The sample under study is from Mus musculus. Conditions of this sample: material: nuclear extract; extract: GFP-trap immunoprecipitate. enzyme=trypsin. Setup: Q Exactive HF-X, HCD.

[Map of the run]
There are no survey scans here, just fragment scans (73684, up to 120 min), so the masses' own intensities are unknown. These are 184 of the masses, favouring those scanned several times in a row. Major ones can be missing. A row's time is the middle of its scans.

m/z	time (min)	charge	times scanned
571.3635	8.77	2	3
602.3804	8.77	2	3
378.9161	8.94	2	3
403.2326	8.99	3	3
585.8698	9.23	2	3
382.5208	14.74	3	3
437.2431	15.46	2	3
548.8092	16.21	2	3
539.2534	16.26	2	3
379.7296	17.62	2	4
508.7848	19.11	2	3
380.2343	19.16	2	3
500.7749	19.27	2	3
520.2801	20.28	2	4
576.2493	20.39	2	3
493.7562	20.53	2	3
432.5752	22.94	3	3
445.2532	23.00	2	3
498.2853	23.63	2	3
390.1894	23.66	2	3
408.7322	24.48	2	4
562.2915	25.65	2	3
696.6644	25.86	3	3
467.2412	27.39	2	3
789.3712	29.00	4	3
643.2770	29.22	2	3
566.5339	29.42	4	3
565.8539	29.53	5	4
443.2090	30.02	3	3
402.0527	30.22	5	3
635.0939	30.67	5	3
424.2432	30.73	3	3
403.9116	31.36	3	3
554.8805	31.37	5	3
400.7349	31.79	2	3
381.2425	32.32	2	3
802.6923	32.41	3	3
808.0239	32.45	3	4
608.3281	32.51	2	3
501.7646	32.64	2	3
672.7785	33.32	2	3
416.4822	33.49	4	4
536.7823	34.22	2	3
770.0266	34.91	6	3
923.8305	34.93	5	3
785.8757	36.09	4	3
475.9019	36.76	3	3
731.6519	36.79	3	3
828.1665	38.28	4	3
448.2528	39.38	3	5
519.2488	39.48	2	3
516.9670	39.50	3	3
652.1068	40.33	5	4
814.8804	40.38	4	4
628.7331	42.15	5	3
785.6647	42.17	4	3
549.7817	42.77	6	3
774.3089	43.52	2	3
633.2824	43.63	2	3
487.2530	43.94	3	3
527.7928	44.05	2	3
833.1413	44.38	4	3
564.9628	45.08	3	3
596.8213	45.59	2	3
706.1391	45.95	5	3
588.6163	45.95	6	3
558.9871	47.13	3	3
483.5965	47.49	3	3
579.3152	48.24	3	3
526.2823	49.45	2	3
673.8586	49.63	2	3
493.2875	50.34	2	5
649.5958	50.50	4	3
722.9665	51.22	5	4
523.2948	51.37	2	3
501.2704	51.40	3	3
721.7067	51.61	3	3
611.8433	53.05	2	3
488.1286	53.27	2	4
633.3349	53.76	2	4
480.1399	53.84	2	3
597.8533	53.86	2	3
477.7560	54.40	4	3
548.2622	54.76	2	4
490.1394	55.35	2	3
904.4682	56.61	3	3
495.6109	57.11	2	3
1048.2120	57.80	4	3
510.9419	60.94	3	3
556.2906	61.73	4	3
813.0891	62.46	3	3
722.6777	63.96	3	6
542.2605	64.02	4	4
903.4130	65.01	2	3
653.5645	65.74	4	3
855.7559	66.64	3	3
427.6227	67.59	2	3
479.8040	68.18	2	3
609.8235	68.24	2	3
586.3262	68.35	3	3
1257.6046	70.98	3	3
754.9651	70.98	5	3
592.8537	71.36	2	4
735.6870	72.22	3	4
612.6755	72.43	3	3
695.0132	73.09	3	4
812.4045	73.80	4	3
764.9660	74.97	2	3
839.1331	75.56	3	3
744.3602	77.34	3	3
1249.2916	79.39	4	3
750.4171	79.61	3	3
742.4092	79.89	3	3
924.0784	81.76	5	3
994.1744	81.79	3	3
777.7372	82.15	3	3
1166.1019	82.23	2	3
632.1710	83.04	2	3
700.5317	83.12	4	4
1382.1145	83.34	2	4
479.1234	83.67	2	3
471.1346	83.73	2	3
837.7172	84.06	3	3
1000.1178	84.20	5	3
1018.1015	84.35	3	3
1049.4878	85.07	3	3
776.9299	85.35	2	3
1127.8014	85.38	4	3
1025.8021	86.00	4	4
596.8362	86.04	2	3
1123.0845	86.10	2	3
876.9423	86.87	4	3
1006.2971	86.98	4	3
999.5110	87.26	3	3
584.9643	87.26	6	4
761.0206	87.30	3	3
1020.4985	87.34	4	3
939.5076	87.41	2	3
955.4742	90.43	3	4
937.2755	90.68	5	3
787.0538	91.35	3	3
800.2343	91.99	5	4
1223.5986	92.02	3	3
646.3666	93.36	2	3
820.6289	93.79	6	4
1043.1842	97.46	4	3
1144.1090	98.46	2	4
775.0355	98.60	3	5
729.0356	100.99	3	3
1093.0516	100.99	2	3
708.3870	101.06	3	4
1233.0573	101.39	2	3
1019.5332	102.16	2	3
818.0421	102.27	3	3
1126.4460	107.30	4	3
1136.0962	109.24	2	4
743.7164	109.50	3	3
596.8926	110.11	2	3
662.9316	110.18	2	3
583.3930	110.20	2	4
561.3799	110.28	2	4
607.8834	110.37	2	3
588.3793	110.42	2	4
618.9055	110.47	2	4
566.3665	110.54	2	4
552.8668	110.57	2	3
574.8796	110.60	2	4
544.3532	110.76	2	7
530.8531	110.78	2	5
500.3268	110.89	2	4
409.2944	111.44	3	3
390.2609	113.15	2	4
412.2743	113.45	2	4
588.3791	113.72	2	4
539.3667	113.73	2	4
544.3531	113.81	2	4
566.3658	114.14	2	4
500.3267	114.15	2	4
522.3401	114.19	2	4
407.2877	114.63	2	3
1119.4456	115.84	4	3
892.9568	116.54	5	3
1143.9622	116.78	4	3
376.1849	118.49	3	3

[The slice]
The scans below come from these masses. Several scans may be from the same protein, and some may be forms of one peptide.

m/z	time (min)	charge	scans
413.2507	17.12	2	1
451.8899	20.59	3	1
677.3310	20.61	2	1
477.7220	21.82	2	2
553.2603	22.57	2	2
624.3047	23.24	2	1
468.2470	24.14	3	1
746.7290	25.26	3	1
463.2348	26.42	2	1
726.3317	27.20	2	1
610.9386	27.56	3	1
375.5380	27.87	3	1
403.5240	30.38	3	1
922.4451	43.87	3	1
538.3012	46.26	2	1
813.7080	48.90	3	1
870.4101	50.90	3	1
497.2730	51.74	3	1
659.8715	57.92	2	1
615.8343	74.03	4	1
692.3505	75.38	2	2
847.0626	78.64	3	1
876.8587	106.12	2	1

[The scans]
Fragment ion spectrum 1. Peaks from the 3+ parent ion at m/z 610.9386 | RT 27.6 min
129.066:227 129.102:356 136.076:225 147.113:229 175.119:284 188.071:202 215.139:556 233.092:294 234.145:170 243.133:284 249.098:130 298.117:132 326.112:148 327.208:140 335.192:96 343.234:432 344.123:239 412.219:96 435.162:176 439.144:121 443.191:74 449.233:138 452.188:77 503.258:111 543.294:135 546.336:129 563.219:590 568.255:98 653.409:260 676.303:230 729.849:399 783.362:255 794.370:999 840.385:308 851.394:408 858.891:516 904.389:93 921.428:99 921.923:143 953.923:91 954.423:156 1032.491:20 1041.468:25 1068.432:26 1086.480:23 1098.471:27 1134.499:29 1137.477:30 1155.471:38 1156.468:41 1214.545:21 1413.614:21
Marked peaks: {"129.10": "y1-H2O", "136.08": "immonium Y", "147.11": "y1", "234.15": "y2", "249.10": "b2", "335.19": "y3", "435.16": "b4", "449.23": "y4", "452.19": "HGEQ internal", "563.22": "b5", "676.30": "b6", "783.36": "y8", "840.39": "y9", "904.39": "b10", "1098.47": "y13"}
Peptide call: [Gln->pyro-Glu]-QHGEQLGGGGSGGGGYNTSK [99%]
Source protein: Pumilio homolog 1 (Pum1, Q80U78)

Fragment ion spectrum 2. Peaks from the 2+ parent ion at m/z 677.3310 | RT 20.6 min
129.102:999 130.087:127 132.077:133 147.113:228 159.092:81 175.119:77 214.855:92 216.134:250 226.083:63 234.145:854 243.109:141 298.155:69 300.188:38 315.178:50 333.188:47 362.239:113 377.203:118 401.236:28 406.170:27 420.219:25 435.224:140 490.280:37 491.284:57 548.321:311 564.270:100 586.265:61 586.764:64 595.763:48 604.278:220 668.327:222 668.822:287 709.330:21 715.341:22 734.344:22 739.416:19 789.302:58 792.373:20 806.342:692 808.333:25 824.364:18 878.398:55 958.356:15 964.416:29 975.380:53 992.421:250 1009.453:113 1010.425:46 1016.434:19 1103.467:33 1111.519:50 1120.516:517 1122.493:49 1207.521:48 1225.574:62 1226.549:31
Marked peaks: {"129.10": "y1-H2O", "130.09": "y1-NH3", "147.11": "y1", "159.09": "immonium W", "216.13": "y2-H2O", "226.08": "b2-NH3", "234.15": "y2", "243.11": "b2", "362.24": "y3", "406.17": "b3", "548.32": "y4", "595.76": "b9-NH3 2+", "604.28": "b9 2+", "668.33": "precursor-H2O 2+", "668.82": "precursor-NH3 2+", "806.34": "b6", "992.42": "b7", "1120.52": "b8"}
Peptide call: NQYREDWKSK [99%]
Source protein: DNA topoisomerase 1 (Top1, Q04750)

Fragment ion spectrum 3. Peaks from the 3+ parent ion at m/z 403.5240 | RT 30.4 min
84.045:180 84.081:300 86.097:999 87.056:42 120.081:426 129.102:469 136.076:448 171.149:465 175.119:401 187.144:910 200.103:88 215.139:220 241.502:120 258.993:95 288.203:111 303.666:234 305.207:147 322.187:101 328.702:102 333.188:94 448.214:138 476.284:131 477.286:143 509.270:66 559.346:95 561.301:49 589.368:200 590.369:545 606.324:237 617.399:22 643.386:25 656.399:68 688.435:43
Marked peaks: {"84.05": "immonium E-H2O", "86.10": "immonium L/I", "175.12": "y1", "200.10": "b2", "333.19": "y3", "448.21": "y4", "561.30": "y5"}
Peptide call: AQMSTEIDSAR [99%]
Source protein: Telomere-associated protein RIF1 (Rif1, Q6PR54)

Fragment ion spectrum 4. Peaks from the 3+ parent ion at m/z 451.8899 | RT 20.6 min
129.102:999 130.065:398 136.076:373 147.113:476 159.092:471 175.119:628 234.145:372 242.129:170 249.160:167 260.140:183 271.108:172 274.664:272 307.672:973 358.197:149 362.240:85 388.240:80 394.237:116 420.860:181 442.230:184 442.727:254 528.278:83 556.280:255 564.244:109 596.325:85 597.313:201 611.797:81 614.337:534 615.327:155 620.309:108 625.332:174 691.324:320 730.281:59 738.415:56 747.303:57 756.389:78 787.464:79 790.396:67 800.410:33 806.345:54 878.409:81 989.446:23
Same neutral mass as scan 2, at another charge and at about the same time. The peaks in common include scan 2's b6, y1, y2 and y3.
Marked peaks: {"129.10": "y1-H2O", "136.08": "immonium Y", "147.11": "y1", "159.09": "immonium W", "234.15": "y2", "274.66": "y4 2+", "362.24": "y3", "556.28": "y8 2+", "564.24": "YRED internal", "611.80": "y9-NH3 2+", "620.31": "y9 2+", "806.35": "b6"}
Peptide call: NQYREDWKSK [99%]
Source protein: DNA topoisomerase 1 (Top1, Q04750)

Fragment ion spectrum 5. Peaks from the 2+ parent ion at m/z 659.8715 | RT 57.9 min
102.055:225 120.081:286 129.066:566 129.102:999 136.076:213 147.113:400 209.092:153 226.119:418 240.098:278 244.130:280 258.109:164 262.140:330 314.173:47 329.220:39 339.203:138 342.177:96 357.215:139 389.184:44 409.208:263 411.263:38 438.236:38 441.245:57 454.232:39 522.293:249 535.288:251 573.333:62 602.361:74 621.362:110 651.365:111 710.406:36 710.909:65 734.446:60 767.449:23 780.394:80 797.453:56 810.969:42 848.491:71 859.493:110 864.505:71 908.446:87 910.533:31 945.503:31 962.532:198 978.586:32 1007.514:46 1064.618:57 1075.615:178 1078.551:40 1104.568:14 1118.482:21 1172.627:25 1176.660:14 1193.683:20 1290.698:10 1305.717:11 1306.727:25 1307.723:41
Marked peaks: {"120.08": "immonium F", "129.10": "y1-H2O", "147.11": "y1", "226.12": "b2-H2O", "244.13": "b2", "262.14": "y2", "329.22": "a3", "339.20": "b3-H2O", "342.18": "LNN internal", "357.22": "b3", "409.21": "y3", "441.25": "NNLV internal", "454.23": "b4-NH3", "522.29": "y4", "602.36": "y10 2+", "621.36": "y5", "651.37": "precursor-NH3 2+", "734.45": "y6", "797.45": "b7", "848.49": "y7", "910.53": "b8", "945.50": "y8-NH3", "962.53": "y8", "1075.62": "y9", "1172.63": "b10"}
Peptide call: DKLNNLVLFDK [99%]
Source protein: Small ribosomal subunit protein eS25 (Rps25, P62852)
Probable second peptide in the scan: ELAVQIYEEAR, charge 2, m/z 660.84; its peaks: b3 314.17, y6 780.39, y7 908.45, y8 1007.51, y9 1078.55

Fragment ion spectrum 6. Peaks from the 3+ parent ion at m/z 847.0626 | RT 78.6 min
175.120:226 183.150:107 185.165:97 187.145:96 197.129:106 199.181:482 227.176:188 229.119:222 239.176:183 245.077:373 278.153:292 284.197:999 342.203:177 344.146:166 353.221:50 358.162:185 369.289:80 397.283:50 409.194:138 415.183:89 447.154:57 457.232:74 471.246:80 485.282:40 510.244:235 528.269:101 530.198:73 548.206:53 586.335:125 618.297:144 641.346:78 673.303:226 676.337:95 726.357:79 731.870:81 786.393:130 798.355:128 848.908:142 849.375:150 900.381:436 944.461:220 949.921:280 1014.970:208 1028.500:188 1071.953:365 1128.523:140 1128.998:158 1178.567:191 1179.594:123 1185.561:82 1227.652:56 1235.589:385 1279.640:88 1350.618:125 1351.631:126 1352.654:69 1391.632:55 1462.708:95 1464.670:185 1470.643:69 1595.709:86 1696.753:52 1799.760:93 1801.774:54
Marked peaks: {"199.18": "LI-CO internal", "227.18": "LI internal", "229.12": "ID internal", "245.08": "DE internal", "278.15": "y2", "284.20": "b3", "342.20": "LID internal", "344.15": "DEV internal", "358.16": "IDE internal", "369.29": "a4", "397.28": "b4", "409.19": "y3", "447.15": "DEVC internal", "457.23": "IDEV internal", "471.25": "LIDE internal", "510.24": "y4", "618.30": "y11 2+", "641.35": "b6", "673.30": "y5", "786.39": "y6", "798.36": "b15 2+", "900.38": "y16 2+", "944.46": "b9", "949.92": "y17 2+", "1071.95": "y19 2+", "1178.57": "y10", "1235.59": "y11", "1350.62": "y12", "1351.63": "y12 M+1", "1464.67": "y13", "1595.71": "b15", "1696.75": "y15", "1799.76": "y16"}
Peptide call: AVLIDEVCTMNDGPHSALYTMMK [99%]
Source protein: Pumilio homolog 1 (Pum1, Q80U78)

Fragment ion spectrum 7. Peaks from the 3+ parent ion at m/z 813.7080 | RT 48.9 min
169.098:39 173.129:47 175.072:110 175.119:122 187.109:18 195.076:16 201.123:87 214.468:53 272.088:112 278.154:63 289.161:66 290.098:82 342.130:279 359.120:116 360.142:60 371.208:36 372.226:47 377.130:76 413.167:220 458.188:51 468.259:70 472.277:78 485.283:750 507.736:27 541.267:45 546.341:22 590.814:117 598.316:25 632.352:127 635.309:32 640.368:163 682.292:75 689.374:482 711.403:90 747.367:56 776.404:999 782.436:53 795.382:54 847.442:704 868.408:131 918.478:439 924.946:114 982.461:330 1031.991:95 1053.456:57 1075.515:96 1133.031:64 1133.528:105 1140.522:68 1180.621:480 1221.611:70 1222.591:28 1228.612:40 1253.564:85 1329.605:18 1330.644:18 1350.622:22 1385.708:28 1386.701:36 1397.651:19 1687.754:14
Marked peaks: {"175.07": "b2", "272.09": "b3-H2O", "278.15": "y2", "290.10": "b3", "359.12": "b4-H2O", "377.13": "b4", "458.19": "b5-H2O", "635.31": "y5", "868.41": "y14 2+", "924.95": "y15 2+", "982.46": "y16 2+", "1031.99": "y17 2+", "1075.52": "y18 2+", "1133.03": "y19 2+", "1133.53": "y19 2+ M+1"}
Peptide call: SSDSVDIEEQEEKKAEEEVMK [90%]
Source protein: Telomere-associated protein RIF1 (Rif1, Q6PR54)

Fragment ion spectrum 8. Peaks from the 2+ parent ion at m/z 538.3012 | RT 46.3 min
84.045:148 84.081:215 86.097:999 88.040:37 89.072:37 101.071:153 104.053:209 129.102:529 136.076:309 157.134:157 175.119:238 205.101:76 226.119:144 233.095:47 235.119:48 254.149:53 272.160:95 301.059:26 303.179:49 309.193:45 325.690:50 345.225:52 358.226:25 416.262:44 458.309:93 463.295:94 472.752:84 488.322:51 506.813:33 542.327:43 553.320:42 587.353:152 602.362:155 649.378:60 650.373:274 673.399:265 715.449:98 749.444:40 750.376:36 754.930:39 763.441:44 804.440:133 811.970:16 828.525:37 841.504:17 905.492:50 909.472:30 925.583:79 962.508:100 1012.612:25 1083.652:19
Marked peaks: {"86.10": "immonium L/I", "104.05": "immonium M", "175.12": "y1", "205.10": "TM-CO internal", "233.10": "TM internal", "254.15": "b3-H2O", "272.16": "b3", "472.75": "y9-H2O 2+", "488.32": "y4", "602.36": "y5", "673.40": "y6", "804.44": "y7", "905.49": "y8", "962.51": "y9"}
Peptide call: LGTMANSIIR [99%]
Source protein: Telomere-associated protein RIF1 (Rif1, Q6PR54)
Probable second peptide in the scan: ANKDVASPLKELGLR, charge 3, m/z 537.65; its peaks: y3 345.23, y4 458.31, y5 587.35, y6 715.45, y8 925.58, y9 1012.61, y10 1083.65

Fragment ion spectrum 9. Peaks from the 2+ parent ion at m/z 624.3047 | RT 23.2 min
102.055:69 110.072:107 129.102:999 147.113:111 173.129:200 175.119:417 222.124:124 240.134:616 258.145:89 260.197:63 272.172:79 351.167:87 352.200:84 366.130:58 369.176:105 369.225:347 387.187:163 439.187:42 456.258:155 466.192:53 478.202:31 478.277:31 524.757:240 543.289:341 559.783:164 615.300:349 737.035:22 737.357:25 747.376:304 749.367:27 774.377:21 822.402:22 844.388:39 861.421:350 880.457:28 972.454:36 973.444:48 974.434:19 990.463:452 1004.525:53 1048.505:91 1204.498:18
Marked peaks: {"102.06": "a1", "175.12": "y1", "240.13": "b2-H2O", "258.15": "b2", "272.17": "y2", "352.20": "y3-NH3", "369.18": "b3-H2O", "369.23": "y3", "387.19": "b3", "456.26": "y4", "543.29": "y5", "559.78": "y10 2+", "615.30": "precursor-H2O 2+", "747.38": "y7", "844.39": "y8-NH3", "861.42": "y8", "972.45": "y9-H2O", "973.44": "y9-NH3", "990.46": "y9"}
Peptide call: EKENGFSSPPR [99%]
Source protein: DNA topoisomerase 1 (Top1, Q04750)

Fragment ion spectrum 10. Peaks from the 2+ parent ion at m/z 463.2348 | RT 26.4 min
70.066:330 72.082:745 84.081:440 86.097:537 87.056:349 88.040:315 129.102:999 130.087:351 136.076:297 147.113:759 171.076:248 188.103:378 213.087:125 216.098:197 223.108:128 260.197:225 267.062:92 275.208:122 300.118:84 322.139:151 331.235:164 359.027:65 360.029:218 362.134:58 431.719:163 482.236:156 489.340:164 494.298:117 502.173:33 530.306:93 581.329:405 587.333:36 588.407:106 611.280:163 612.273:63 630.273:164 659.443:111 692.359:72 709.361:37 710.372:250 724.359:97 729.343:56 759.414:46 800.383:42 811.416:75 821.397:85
Marked peaks: {"84.08": "immonium K-NH3", "86.10": "immonium L/I", "87.06": "a1", "129.10": "y1-H2O", "130.09": "y1-NH3", "136.08": "immonium Y", "147.11": "y1", "188.10": "a2", "216.10": "b2", "260.20": "y2", "322.14": "SYA internal", "331.24": "y3", "494.30": "y4", "581.33": "y5", "692.36": "y6-H2O", "710.37": "y6", "811.42": "y7"}
Peptide call: NTESYAIK [99%]
Source protein: Telomere-associated protein RIF1 (Rif1, Q6PR54)

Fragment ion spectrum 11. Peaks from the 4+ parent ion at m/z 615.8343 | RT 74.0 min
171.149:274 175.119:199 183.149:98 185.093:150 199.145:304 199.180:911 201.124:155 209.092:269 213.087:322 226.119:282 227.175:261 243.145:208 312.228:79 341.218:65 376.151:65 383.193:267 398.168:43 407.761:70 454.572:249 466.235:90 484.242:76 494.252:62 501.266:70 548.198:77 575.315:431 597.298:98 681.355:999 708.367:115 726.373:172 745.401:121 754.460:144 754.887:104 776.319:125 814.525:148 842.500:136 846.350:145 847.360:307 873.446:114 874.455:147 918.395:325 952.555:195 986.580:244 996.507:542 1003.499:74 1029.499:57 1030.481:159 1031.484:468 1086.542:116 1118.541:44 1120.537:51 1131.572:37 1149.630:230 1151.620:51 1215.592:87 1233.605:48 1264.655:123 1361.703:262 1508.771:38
Marked peaks: {"185.09": "PD-CO internal", "199.18": "a2", "213.09": "PD internal", "227.18": "b2", "243.15": "NK internal", "341.22": "b3", "376.15": "PDY internal", "383.19": "PGLD internal", "407.76": "y7 2+", "454.57": "y12 3+", "484.24": "PGLDT internal", "548.20": "PDYGD internal", "575.32": "y10 2+", "681.36": "y12 2+", "754.89": "y13 2+", "814.53": "y7", "873.45": "b16 2+", "952.56": "b9", "996.51": "y18 2+", "1149.63": "y10", "1264.66": "y11", "1361.70": "y12", "1508.77": "y13"}
Peptide call: LINKPGLDTFPDYGDVLRAVEK [90%]
Source protein: Death domain-associated protein 6 (Daxx, O35613)

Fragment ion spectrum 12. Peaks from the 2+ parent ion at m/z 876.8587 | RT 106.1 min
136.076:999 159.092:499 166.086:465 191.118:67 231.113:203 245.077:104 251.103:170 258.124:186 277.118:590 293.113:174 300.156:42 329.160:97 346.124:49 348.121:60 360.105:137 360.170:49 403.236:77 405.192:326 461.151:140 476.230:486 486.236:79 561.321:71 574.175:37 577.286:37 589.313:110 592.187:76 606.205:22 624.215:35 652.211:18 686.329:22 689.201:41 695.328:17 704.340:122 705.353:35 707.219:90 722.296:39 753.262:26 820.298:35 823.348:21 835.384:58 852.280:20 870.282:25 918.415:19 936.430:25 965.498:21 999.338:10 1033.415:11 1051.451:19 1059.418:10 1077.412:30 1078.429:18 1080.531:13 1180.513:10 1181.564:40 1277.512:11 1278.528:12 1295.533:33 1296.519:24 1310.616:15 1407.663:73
Marked peaks: {"136.08": "immonium Y", "159.09": "immonium W", "166.09": "y1", "191.12": "a2", "245.08": "DE internal", "258.12": "AW internal", "277.12": "y2-H2O", "293.11": "YE internal", "300.16": "AID internal", "329.16": "AWA internal", "346.12": "TDE internal", "348.12": "DMT internal", "360.11": "DED internal", "405.19": "b3", "461.15": "TDED internal", "476.23": "b4", "486.24": "WAID internal", "561.32": "a5", "589.31": "b5", "686.33": "b6-H2O", "704.34": "b6", "835.38": "b7", "918.42": "b8-H2O", "936.43": "b8", "1051.45": "b9", "1180.51": "b10", "1295.53": "b11"}
Peptide call: FAWAIDMTDEDYEF [99%]
Source protein: DNA topoisomerase 1 (Top1, Q04750)

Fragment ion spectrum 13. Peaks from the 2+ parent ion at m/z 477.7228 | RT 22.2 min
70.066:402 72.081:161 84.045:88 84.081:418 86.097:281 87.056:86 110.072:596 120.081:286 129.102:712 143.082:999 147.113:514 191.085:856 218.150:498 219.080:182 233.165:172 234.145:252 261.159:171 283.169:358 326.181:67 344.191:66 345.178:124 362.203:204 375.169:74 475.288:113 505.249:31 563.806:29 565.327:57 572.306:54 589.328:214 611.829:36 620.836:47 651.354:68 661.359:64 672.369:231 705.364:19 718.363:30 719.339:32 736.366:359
Marked peaks: {"84.05": "immonium Q-NH3", "84.08": "immonium K-NH3", "86.10": "immonium L/I", "87.06": "immonium N", "129.10": "y1-H2O", "147.11": "y1", "191.09": "a2", "219.08": "b2", "234.15": "y2", "344.19": "y3-H2O", "345.18": "y3-NH3", "362.20": "y3", "375.17": "M[Oxidation]NL internal", "475.29": "y4", "572.31": "y5-NH3", "589.33": "y5", "672.37": "y6-CH4SO", "719.34": "y6-NH3", "736.37": "y6"}
Peptide call: SMM[Oxidation]NLQSK [99%]
Source protein: DNA topoisomerase 1 (Top1, Q04750)

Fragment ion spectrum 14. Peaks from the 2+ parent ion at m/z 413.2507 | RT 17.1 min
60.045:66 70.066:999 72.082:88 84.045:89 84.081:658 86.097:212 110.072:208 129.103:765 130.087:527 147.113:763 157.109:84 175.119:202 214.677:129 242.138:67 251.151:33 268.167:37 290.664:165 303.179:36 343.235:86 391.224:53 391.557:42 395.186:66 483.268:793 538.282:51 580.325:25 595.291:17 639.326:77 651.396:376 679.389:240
Marked peaks: {"60.05": "immonium S", "70.07": "immonium P", "72.08": "immonium V", "84.08": "immonium K-NH3", "129.10": "y1-H2O", "130.09": "y1-NH3", "147.11": "y1", "242.14": "b5 2+", "268.17": "APV internal", "290.66": "b6 2+", "343.24": "y3", "483.27": "b5", "580.33": "b6", "651.40": "a7", "679.39": "b7"}
Peptide call: RPSAAPVK [80%]
Source protein: Cytoskeleton-associated protein 5 (Ckap5, A2AGT5), if the peptide is right

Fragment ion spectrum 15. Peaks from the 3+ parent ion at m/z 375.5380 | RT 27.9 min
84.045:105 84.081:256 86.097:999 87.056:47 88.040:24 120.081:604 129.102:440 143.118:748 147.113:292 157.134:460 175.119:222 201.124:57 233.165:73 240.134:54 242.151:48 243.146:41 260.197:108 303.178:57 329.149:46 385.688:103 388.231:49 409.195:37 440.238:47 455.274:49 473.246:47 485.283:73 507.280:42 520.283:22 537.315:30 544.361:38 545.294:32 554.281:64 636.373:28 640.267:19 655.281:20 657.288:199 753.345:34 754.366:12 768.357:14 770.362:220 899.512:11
Marked peaks: {"84.05": "immonium Q-NH3", "86.10": "immonium L/I", "87.06": "immonium N", "143.12": "a2", "175.12": "y1", "242.15": "b3", "303.18": "y2", "329.15": "y5 2+", "385.69": "y6 2+", "440.24": "y3", "554.28": "y4", "640.27": "y5-NH3", "657.29": "y5", "753.35": "y6-NH3"}
Peptide call: AVAILCNHQR [99%]
Source protein: DNA topoisomerase 1 (Top1, Q04750)

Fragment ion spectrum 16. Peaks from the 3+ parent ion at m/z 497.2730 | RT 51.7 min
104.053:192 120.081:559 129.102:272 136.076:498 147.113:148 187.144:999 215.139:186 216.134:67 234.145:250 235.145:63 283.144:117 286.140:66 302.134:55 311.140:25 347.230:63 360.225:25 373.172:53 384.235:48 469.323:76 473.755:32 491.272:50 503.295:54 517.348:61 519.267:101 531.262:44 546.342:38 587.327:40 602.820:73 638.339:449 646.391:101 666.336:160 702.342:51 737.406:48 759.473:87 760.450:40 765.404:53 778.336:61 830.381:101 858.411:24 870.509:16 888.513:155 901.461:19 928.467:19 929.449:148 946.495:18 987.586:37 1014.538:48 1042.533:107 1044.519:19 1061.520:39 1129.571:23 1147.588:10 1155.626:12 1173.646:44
Marked peaks: {"104.05": "immonium M", "129.10": "y1-H2O", "147.11": "y1", "187.14": "a2", "215.14": "b2", "216.13": "y2-H2O", "234.15": "y2", "347.23": "y3", "384.24": "NRL internal", "491.27": "precursor-H2O 3+", "531.26": "b5", "602.82": "y10 2+", "638.34": "y11 2+", "1044.52": "b9"}
Peptide call: TLAMNRLDEVISK [99%]
Source protein: Death domain-associated protein 6 (Daxx, O35613)

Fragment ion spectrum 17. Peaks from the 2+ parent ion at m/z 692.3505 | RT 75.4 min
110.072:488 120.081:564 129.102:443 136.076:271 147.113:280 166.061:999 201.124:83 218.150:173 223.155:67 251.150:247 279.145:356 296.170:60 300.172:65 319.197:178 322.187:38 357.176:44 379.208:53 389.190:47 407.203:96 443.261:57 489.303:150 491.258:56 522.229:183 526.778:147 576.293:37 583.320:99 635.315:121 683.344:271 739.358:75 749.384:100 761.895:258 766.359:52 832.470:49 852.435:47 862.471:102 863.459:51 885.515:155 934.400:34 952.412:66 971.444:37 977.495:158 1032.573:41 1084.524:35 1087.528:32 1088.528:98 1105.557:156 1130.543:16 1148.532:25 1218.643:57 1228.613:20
Marked peaks: {"110.07": "immonium H", "129.10": "y1-H2O", "147.11": "y1", "166.06": "b1", "201.12": "y2-NH3", "218.15": "y2", "251.15": "a2", "279.15": "b2", "319.20": "y3", "357.18": "LQD internal", "379.21": "a3", "389.19": "b3-H2O", "407.20": "b3", "489.30": "y5", "522.23": "b4", "635.32": "b5", "683.34": "precursor-H2O 2+", "749.38": "y7", "766.36": "b6", "862.47": "y8", "934.40": "b8-H2O", "952.41": "b8", "977.50": "y9", "1088.53": "y10-NH3", "1105.56": "y10", "1148.53": "b10-H2O", "1218.64": "y11"}
Peptide call: [Formyl]-HLQDLMEGLTAK [85%]
Source protein: DNA topoisomerase 1 (Top1, Q04750) (or a close relative)

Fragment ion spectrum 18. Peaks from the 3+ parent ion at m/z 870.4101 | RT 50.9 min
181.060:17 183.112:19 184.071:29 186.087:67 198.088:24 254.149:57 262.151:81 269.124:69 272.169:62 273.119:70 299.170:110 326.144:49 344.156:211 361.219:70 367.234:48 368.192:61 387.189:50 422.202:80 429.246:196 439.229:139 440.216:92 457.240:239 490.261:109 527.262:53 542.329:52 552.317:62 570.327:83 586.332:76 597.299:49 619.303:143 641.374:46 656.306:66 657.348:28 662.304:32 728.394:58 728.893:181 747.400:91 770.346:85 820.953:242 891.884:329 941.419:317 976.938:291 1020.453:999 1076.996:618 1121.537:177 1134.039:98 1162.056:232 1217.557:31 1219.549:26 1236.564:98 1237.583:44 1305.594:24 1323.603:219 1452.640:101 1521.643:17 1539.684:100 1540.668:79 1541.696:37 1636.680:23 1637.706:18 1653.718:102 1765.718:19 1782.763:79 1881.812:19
Marked peaks: {"186.09": "QG internal", "262.15": "y2", "269.12": "b3-H2O", "273.12": "SQG internal", "299.17": "QGL internal", "326.14": "b4-H2O", "344.16": "b4", "361.22": "y3", "387.19": "KEE internal", "429.25": "a5", "439.23": "b5-H2O", "440.22": "b5-NH3", "457.24": "b5", "490.26": "y4", "542.33": "a6", "552.32": "b6-H2O", "570.33": "b6", "619.30": "y5", "662.30": "y12 2+", "728.39": "b8", "747.40": "y6", "770.35": "y14 2+", "891.88": "y16 2+", "941.42": "y17 2+", "976.94": "y18 2+", "1020.45": "y19 2+", "1077.00": "y20 2+", "1121.54": "y10", "1162.06": "y22 2+", "1217.56": "y23-NH3 2+", "1219.55": "y11-NH3", "1236.56": "y11", "1305.59": "y12-H2O", "1323.60": "y12", "1452.64": "y13", "1539.68": "y14", "1636.68": "y15-NH3", "1653.72": "y15", "1782.76": "y16"}
Peptide call: ASQGLISAVENSESDSSEAKEEVSR [99%]
Source protein: Telomere-associated protein RIF1 (Rif1, Q6PR54)

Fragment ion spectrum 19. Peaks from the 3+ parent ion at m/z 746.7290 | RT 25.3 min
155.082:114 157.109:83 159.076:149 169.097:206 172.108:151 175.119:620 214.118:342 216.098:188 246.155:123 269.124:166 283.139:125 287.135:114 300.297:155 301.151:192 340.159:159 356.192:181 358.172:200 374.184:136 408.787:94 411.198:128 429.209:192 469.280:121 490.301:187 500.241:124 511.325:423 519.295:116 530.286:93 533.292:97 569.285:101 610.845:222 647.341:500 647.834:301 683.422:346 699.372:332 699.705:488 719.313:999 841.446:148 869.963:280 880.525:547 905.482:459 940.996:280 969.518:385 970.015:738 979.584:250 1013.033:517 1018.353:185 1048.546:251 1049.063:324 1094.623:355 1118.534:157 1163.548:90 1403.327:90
Marked peaks: {"155.08": "GP internal", "159.08": "AS internal", "214.12": "b3", "216.10": "ASG internal", "283.14": "b4-H2O", "287.14": "AASG internal", "301.15": "b4", "340.16": "b5-H2O", "358.17": "b5", "411.20": "b6-H2O", "429.21": "b6", "490.30": "y10 2+", "500.24": "b7", "511.33": "y5", "699.37": "y22 3+", "699.71": "y22 3+ M+1", "841.45": "y16 2+", "869.96": "y17 2+", "880.53": "y9", "905.48": "y18 2+", "941.00": "y19 2+", "969.52": "y20 2+", "970.02": "y20 2+ M+1", "979.58": "y10", "1013.03": "y21 2+", "1048.55": "y22 2+", "1094.62": "y11"}
Peptide call: AAASGAAGDKDTKDVSGPKPGPLK [90%]
Source protein: Cytoskeleton-associated protein 5 (Ckap5, A2AGT5)

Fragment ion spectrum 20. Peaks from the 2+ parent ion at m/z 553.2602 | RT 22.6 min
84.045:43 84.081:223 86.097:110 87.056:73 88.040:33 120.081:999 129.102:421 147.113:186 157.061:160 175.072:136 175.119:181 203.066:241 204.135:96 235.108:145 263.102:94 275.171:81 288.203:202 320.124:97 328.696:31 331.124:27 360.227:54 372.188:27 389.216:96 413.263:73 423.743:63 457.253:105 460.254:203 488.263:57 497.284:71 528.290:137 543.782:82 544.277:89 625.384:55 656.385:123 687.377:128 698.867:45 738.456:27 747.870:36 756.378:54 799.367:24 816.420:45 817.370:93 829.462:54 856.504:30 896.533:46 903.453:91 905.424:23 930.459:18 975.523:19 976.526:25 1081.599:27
Marked peaks: {"84.05": "immonium E-H2O", "84.08": "immonium K-NH3", "86.10": "immonium L/I", "87.06": "immonium N", "88.04": "immonium D", "129.10": "y1-H2O", "147.11": "y1", "175.07": "a2", "203.07": "b2", "204.14": "y2", "275.17": "y3", "331.12": "SEN internal", "372.19": "y4-NH3", "389.22": "y4", "460.25": "y5", "687.38": "y7", "816.42": "y8", "903.45": "y9"}
Peptide call: SDSENLANAGK [99%]
Source protein: Telomere-associated protein RIF1 (Rif1, Q6PR54)

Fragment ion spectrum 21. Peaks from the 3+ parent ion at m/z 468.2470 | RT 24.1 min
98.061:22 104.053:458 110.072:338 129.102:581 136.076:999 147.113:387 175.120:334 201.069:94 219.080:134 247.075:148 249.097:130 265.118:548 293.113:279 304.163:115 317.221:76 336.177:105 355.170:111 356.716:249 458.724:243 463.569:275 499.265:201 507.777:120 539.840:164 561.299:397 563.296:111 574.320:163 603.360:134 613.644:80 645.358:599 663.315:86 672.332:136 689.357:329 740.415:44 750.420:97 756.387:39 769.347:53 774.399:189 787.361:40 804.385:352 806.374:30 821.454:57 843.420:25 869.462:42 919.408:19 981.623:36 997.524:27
Marked peaks: {"104.05": "immonium M", "110.07": "immonium H", "129.10": "y1-H2O", "136.08": "immonium Y", "147.11": "y1", "499.27": "b8 2+", "563.30": "b9 2+", "603.36": "b5", "663.32": "y5", "740.42": "b6", "869.46": "b7", "997.52": "b8"}
Peptide call: ALRVYHEQQMK [99%]
Source protein: Telomere-associated protein RIF1 (Rif1, Q6PR54)

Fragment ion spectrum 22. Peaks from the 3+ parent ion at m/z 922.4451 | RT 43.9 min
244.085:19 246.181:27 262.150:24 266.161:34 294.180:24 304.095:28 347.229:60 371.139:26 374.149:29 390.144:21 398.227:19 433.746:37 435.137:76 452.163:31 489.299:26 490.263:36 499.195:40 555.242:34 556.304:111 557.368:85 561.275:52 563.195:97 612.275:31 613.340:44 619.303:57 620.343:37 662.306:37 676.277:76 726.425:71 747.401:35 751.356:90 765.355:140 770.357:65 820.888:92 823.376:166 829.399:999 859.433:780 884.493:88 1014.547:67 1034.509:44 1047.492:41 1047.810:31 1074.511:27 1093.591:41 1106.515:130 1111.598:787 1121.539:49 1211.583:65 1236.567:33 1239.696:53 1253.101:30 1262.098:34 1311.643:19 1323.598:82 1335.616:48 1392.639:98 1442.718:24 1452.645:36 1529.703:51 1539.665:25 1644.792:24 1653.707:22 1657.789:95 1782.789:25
Relative to scan 18, the neutral mass is about 156.11 Da heavier. Recurring here: scan 18's y6, y10, y11, y12, y12 2+, y13, y14 and y15. Moved by the same mass: that scan's b5 to 613.34 (b6 here), b6 to 726.43 (b7 here), b8 to 884.49 (b9 here).
Marked peaks: {"262.15": "y2", "398.23": "b8-H2O 2+", "433.75": "b9-H2O 2+", "490.26": "y4", "561.28": "y10 2+", "613.34": "b6", "619.30": "y5", "662.31": "y12 2+", "726.43": "b7", "747.40": "y6", "884.49": "b9", "1034.51": "y9", "1121.54": "y10", "1236.57": "y11", "1323.60": "y12", "1442.72": "b14", "1452.65": "y13", "1539.67": "y14", "1644.79": "b16", "1653.71": "y15"}
Peptide call: RASQGLISAVENSESDSSEAKEEVSR [99%]
Source protein: Telomere-associated protein RIF1 (Rif1, Q6PR54)

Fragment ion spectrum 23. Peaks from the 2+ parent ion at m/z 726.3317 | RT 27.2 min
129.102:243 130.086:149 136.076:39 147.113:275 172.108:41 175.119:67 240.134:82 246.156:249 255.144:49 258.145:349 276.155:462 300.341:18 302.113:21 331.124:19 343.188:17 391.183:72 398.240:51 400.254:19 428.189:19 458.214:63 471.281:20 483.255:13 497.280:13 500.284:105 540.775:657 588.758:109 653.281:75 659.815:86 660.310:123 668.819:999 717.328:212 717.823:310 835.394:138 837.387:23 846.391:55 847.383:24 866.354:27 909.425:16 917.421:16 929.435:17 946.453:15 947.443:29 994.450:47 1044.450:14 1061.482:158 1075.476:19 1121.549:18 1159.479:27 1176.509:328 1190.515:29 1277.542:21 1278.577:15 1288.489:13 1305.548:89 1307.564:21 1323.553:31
Marked peaks: {"129.10": "y1-H2O", "130.09": "y1-NH3", "147.11": "y1", "258.15": "y2-H2O", "276.16": "y2", "302.11": "b2", "331.12": "TND internal", "343.19": "WR internal", "391.18": "y3", "458.21": "b3", "471.28": "WRK internal", "588.76": "b9 2+", "653.28": "b10 2+", "659.82": "y10-H2O 2+", "660.31": "y10-NH3 2+", "668.82": "y10 2+", "717.33": "precursor-H2O 2+", "717.82": "precursor-NH3 2+", "846.39": "b6", "866.35": "y7", "929.44": "b7-H2O", "947.44": "b7", "994.45": "y8", "1044.45": "b8-NH3", "1061.48": "b8", "1159.48": "b9-NH3", "1176.51": "b9", "1305.55": "b10"}
Peptide call: DWRKEMTNDEK [99%]
Source protein: DNA topoisomerase 1 (Top1, Q04750)

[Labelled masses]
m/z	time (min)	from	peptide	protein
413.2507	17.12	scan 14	RPSAAPVK (uncertain)	Ckap5, if the peptide is right
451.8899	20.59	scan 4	NQYREDWKSK	Top1
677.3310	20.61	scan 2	NQYREDWKSK	Top1
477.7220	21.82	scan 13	SMM[Oxidation]NLQSK	Top1
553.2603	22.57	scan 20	SDSENLANAGK	Rif1
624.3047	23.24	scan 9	EKENGFSSPPR	Top1
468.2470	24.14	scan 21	ALRVYHEQQMK	Rif1
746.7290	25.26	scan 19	AAASGAAGDKDTKDVSGPKPGPLK	Ckap5
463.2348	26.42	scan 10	NTESYAIK	Rif1
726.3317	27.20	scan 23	DWRKEMTNDEK	Top1
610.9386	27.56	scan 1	[Gln->pyro-Glu]-QHGEQLGGGGSGGGGYNTSK	Pum1
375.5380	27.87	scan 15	AVAILCNHQR	Top1
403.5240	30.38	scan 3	AQMSTEIDSAR	Rif1
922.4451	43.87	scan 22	RASQGLISAVENSESDSSEAKEEVSR	Rif1
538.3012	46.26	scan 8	LGTMANSIIR	Rif1
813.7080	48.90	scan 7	SSDSVDIEEQEEKKAEEEVMK	Rif1
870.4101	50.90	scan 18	ASQGLISAVENSESDSSEAKEEVSR	Rif1
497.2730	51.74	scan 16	TLAMNRLDEVISK	Daxx
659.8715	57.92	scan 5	DKLNNLVLFDK	Rps25
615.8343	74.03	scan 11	LINKPGLDTFPDYGDVLRAVEK	Daxx
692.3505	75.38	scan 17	[Formyl]-HLQDLMEGLTAK	Top1 (or a close relative)
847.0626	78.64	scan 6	AVLIDEVCTMNDGPHSALYTMMK	Pum1
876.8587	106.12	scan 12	FAWAIDMTDEDYEF	Top1

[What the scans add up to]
- Scans 1 and 6: 2 peptides of Pumilio homolog 1 (Pum1, Q80U78). These scans cover residues 88-107 and 1098-1120 of its 1189 residues.
- Scans 2, 4, 9, 12, 13, 15, 17 and 23: 7 peptides of DNA topoisomerase 1 (Top1, Q04750). These scans cover residues 107-117, 283-293, 461-470, 578-589, 627-636, 645-652 and 754-767 of its 767 residues. 1 of the peptides could also come from a close relative.
- Scans 3, 7, 8, 10, 18, 20, 21 and 22: 8 peptides of Telomere-associated protein RIF1 (Rif1, Q6PR54). These scans cover residues 1270-1280, 1526-1551, 1562-1582, 1725-1732, 1980-1990, 2305-2315 and 2396-2405 of its 2419 residues.
- Scans 11 and 16: 2 peptides of Death domain-associated protein 6 (Daxx, O35613). These scans cover residues 280-301 and 372-384 of its 739 residues.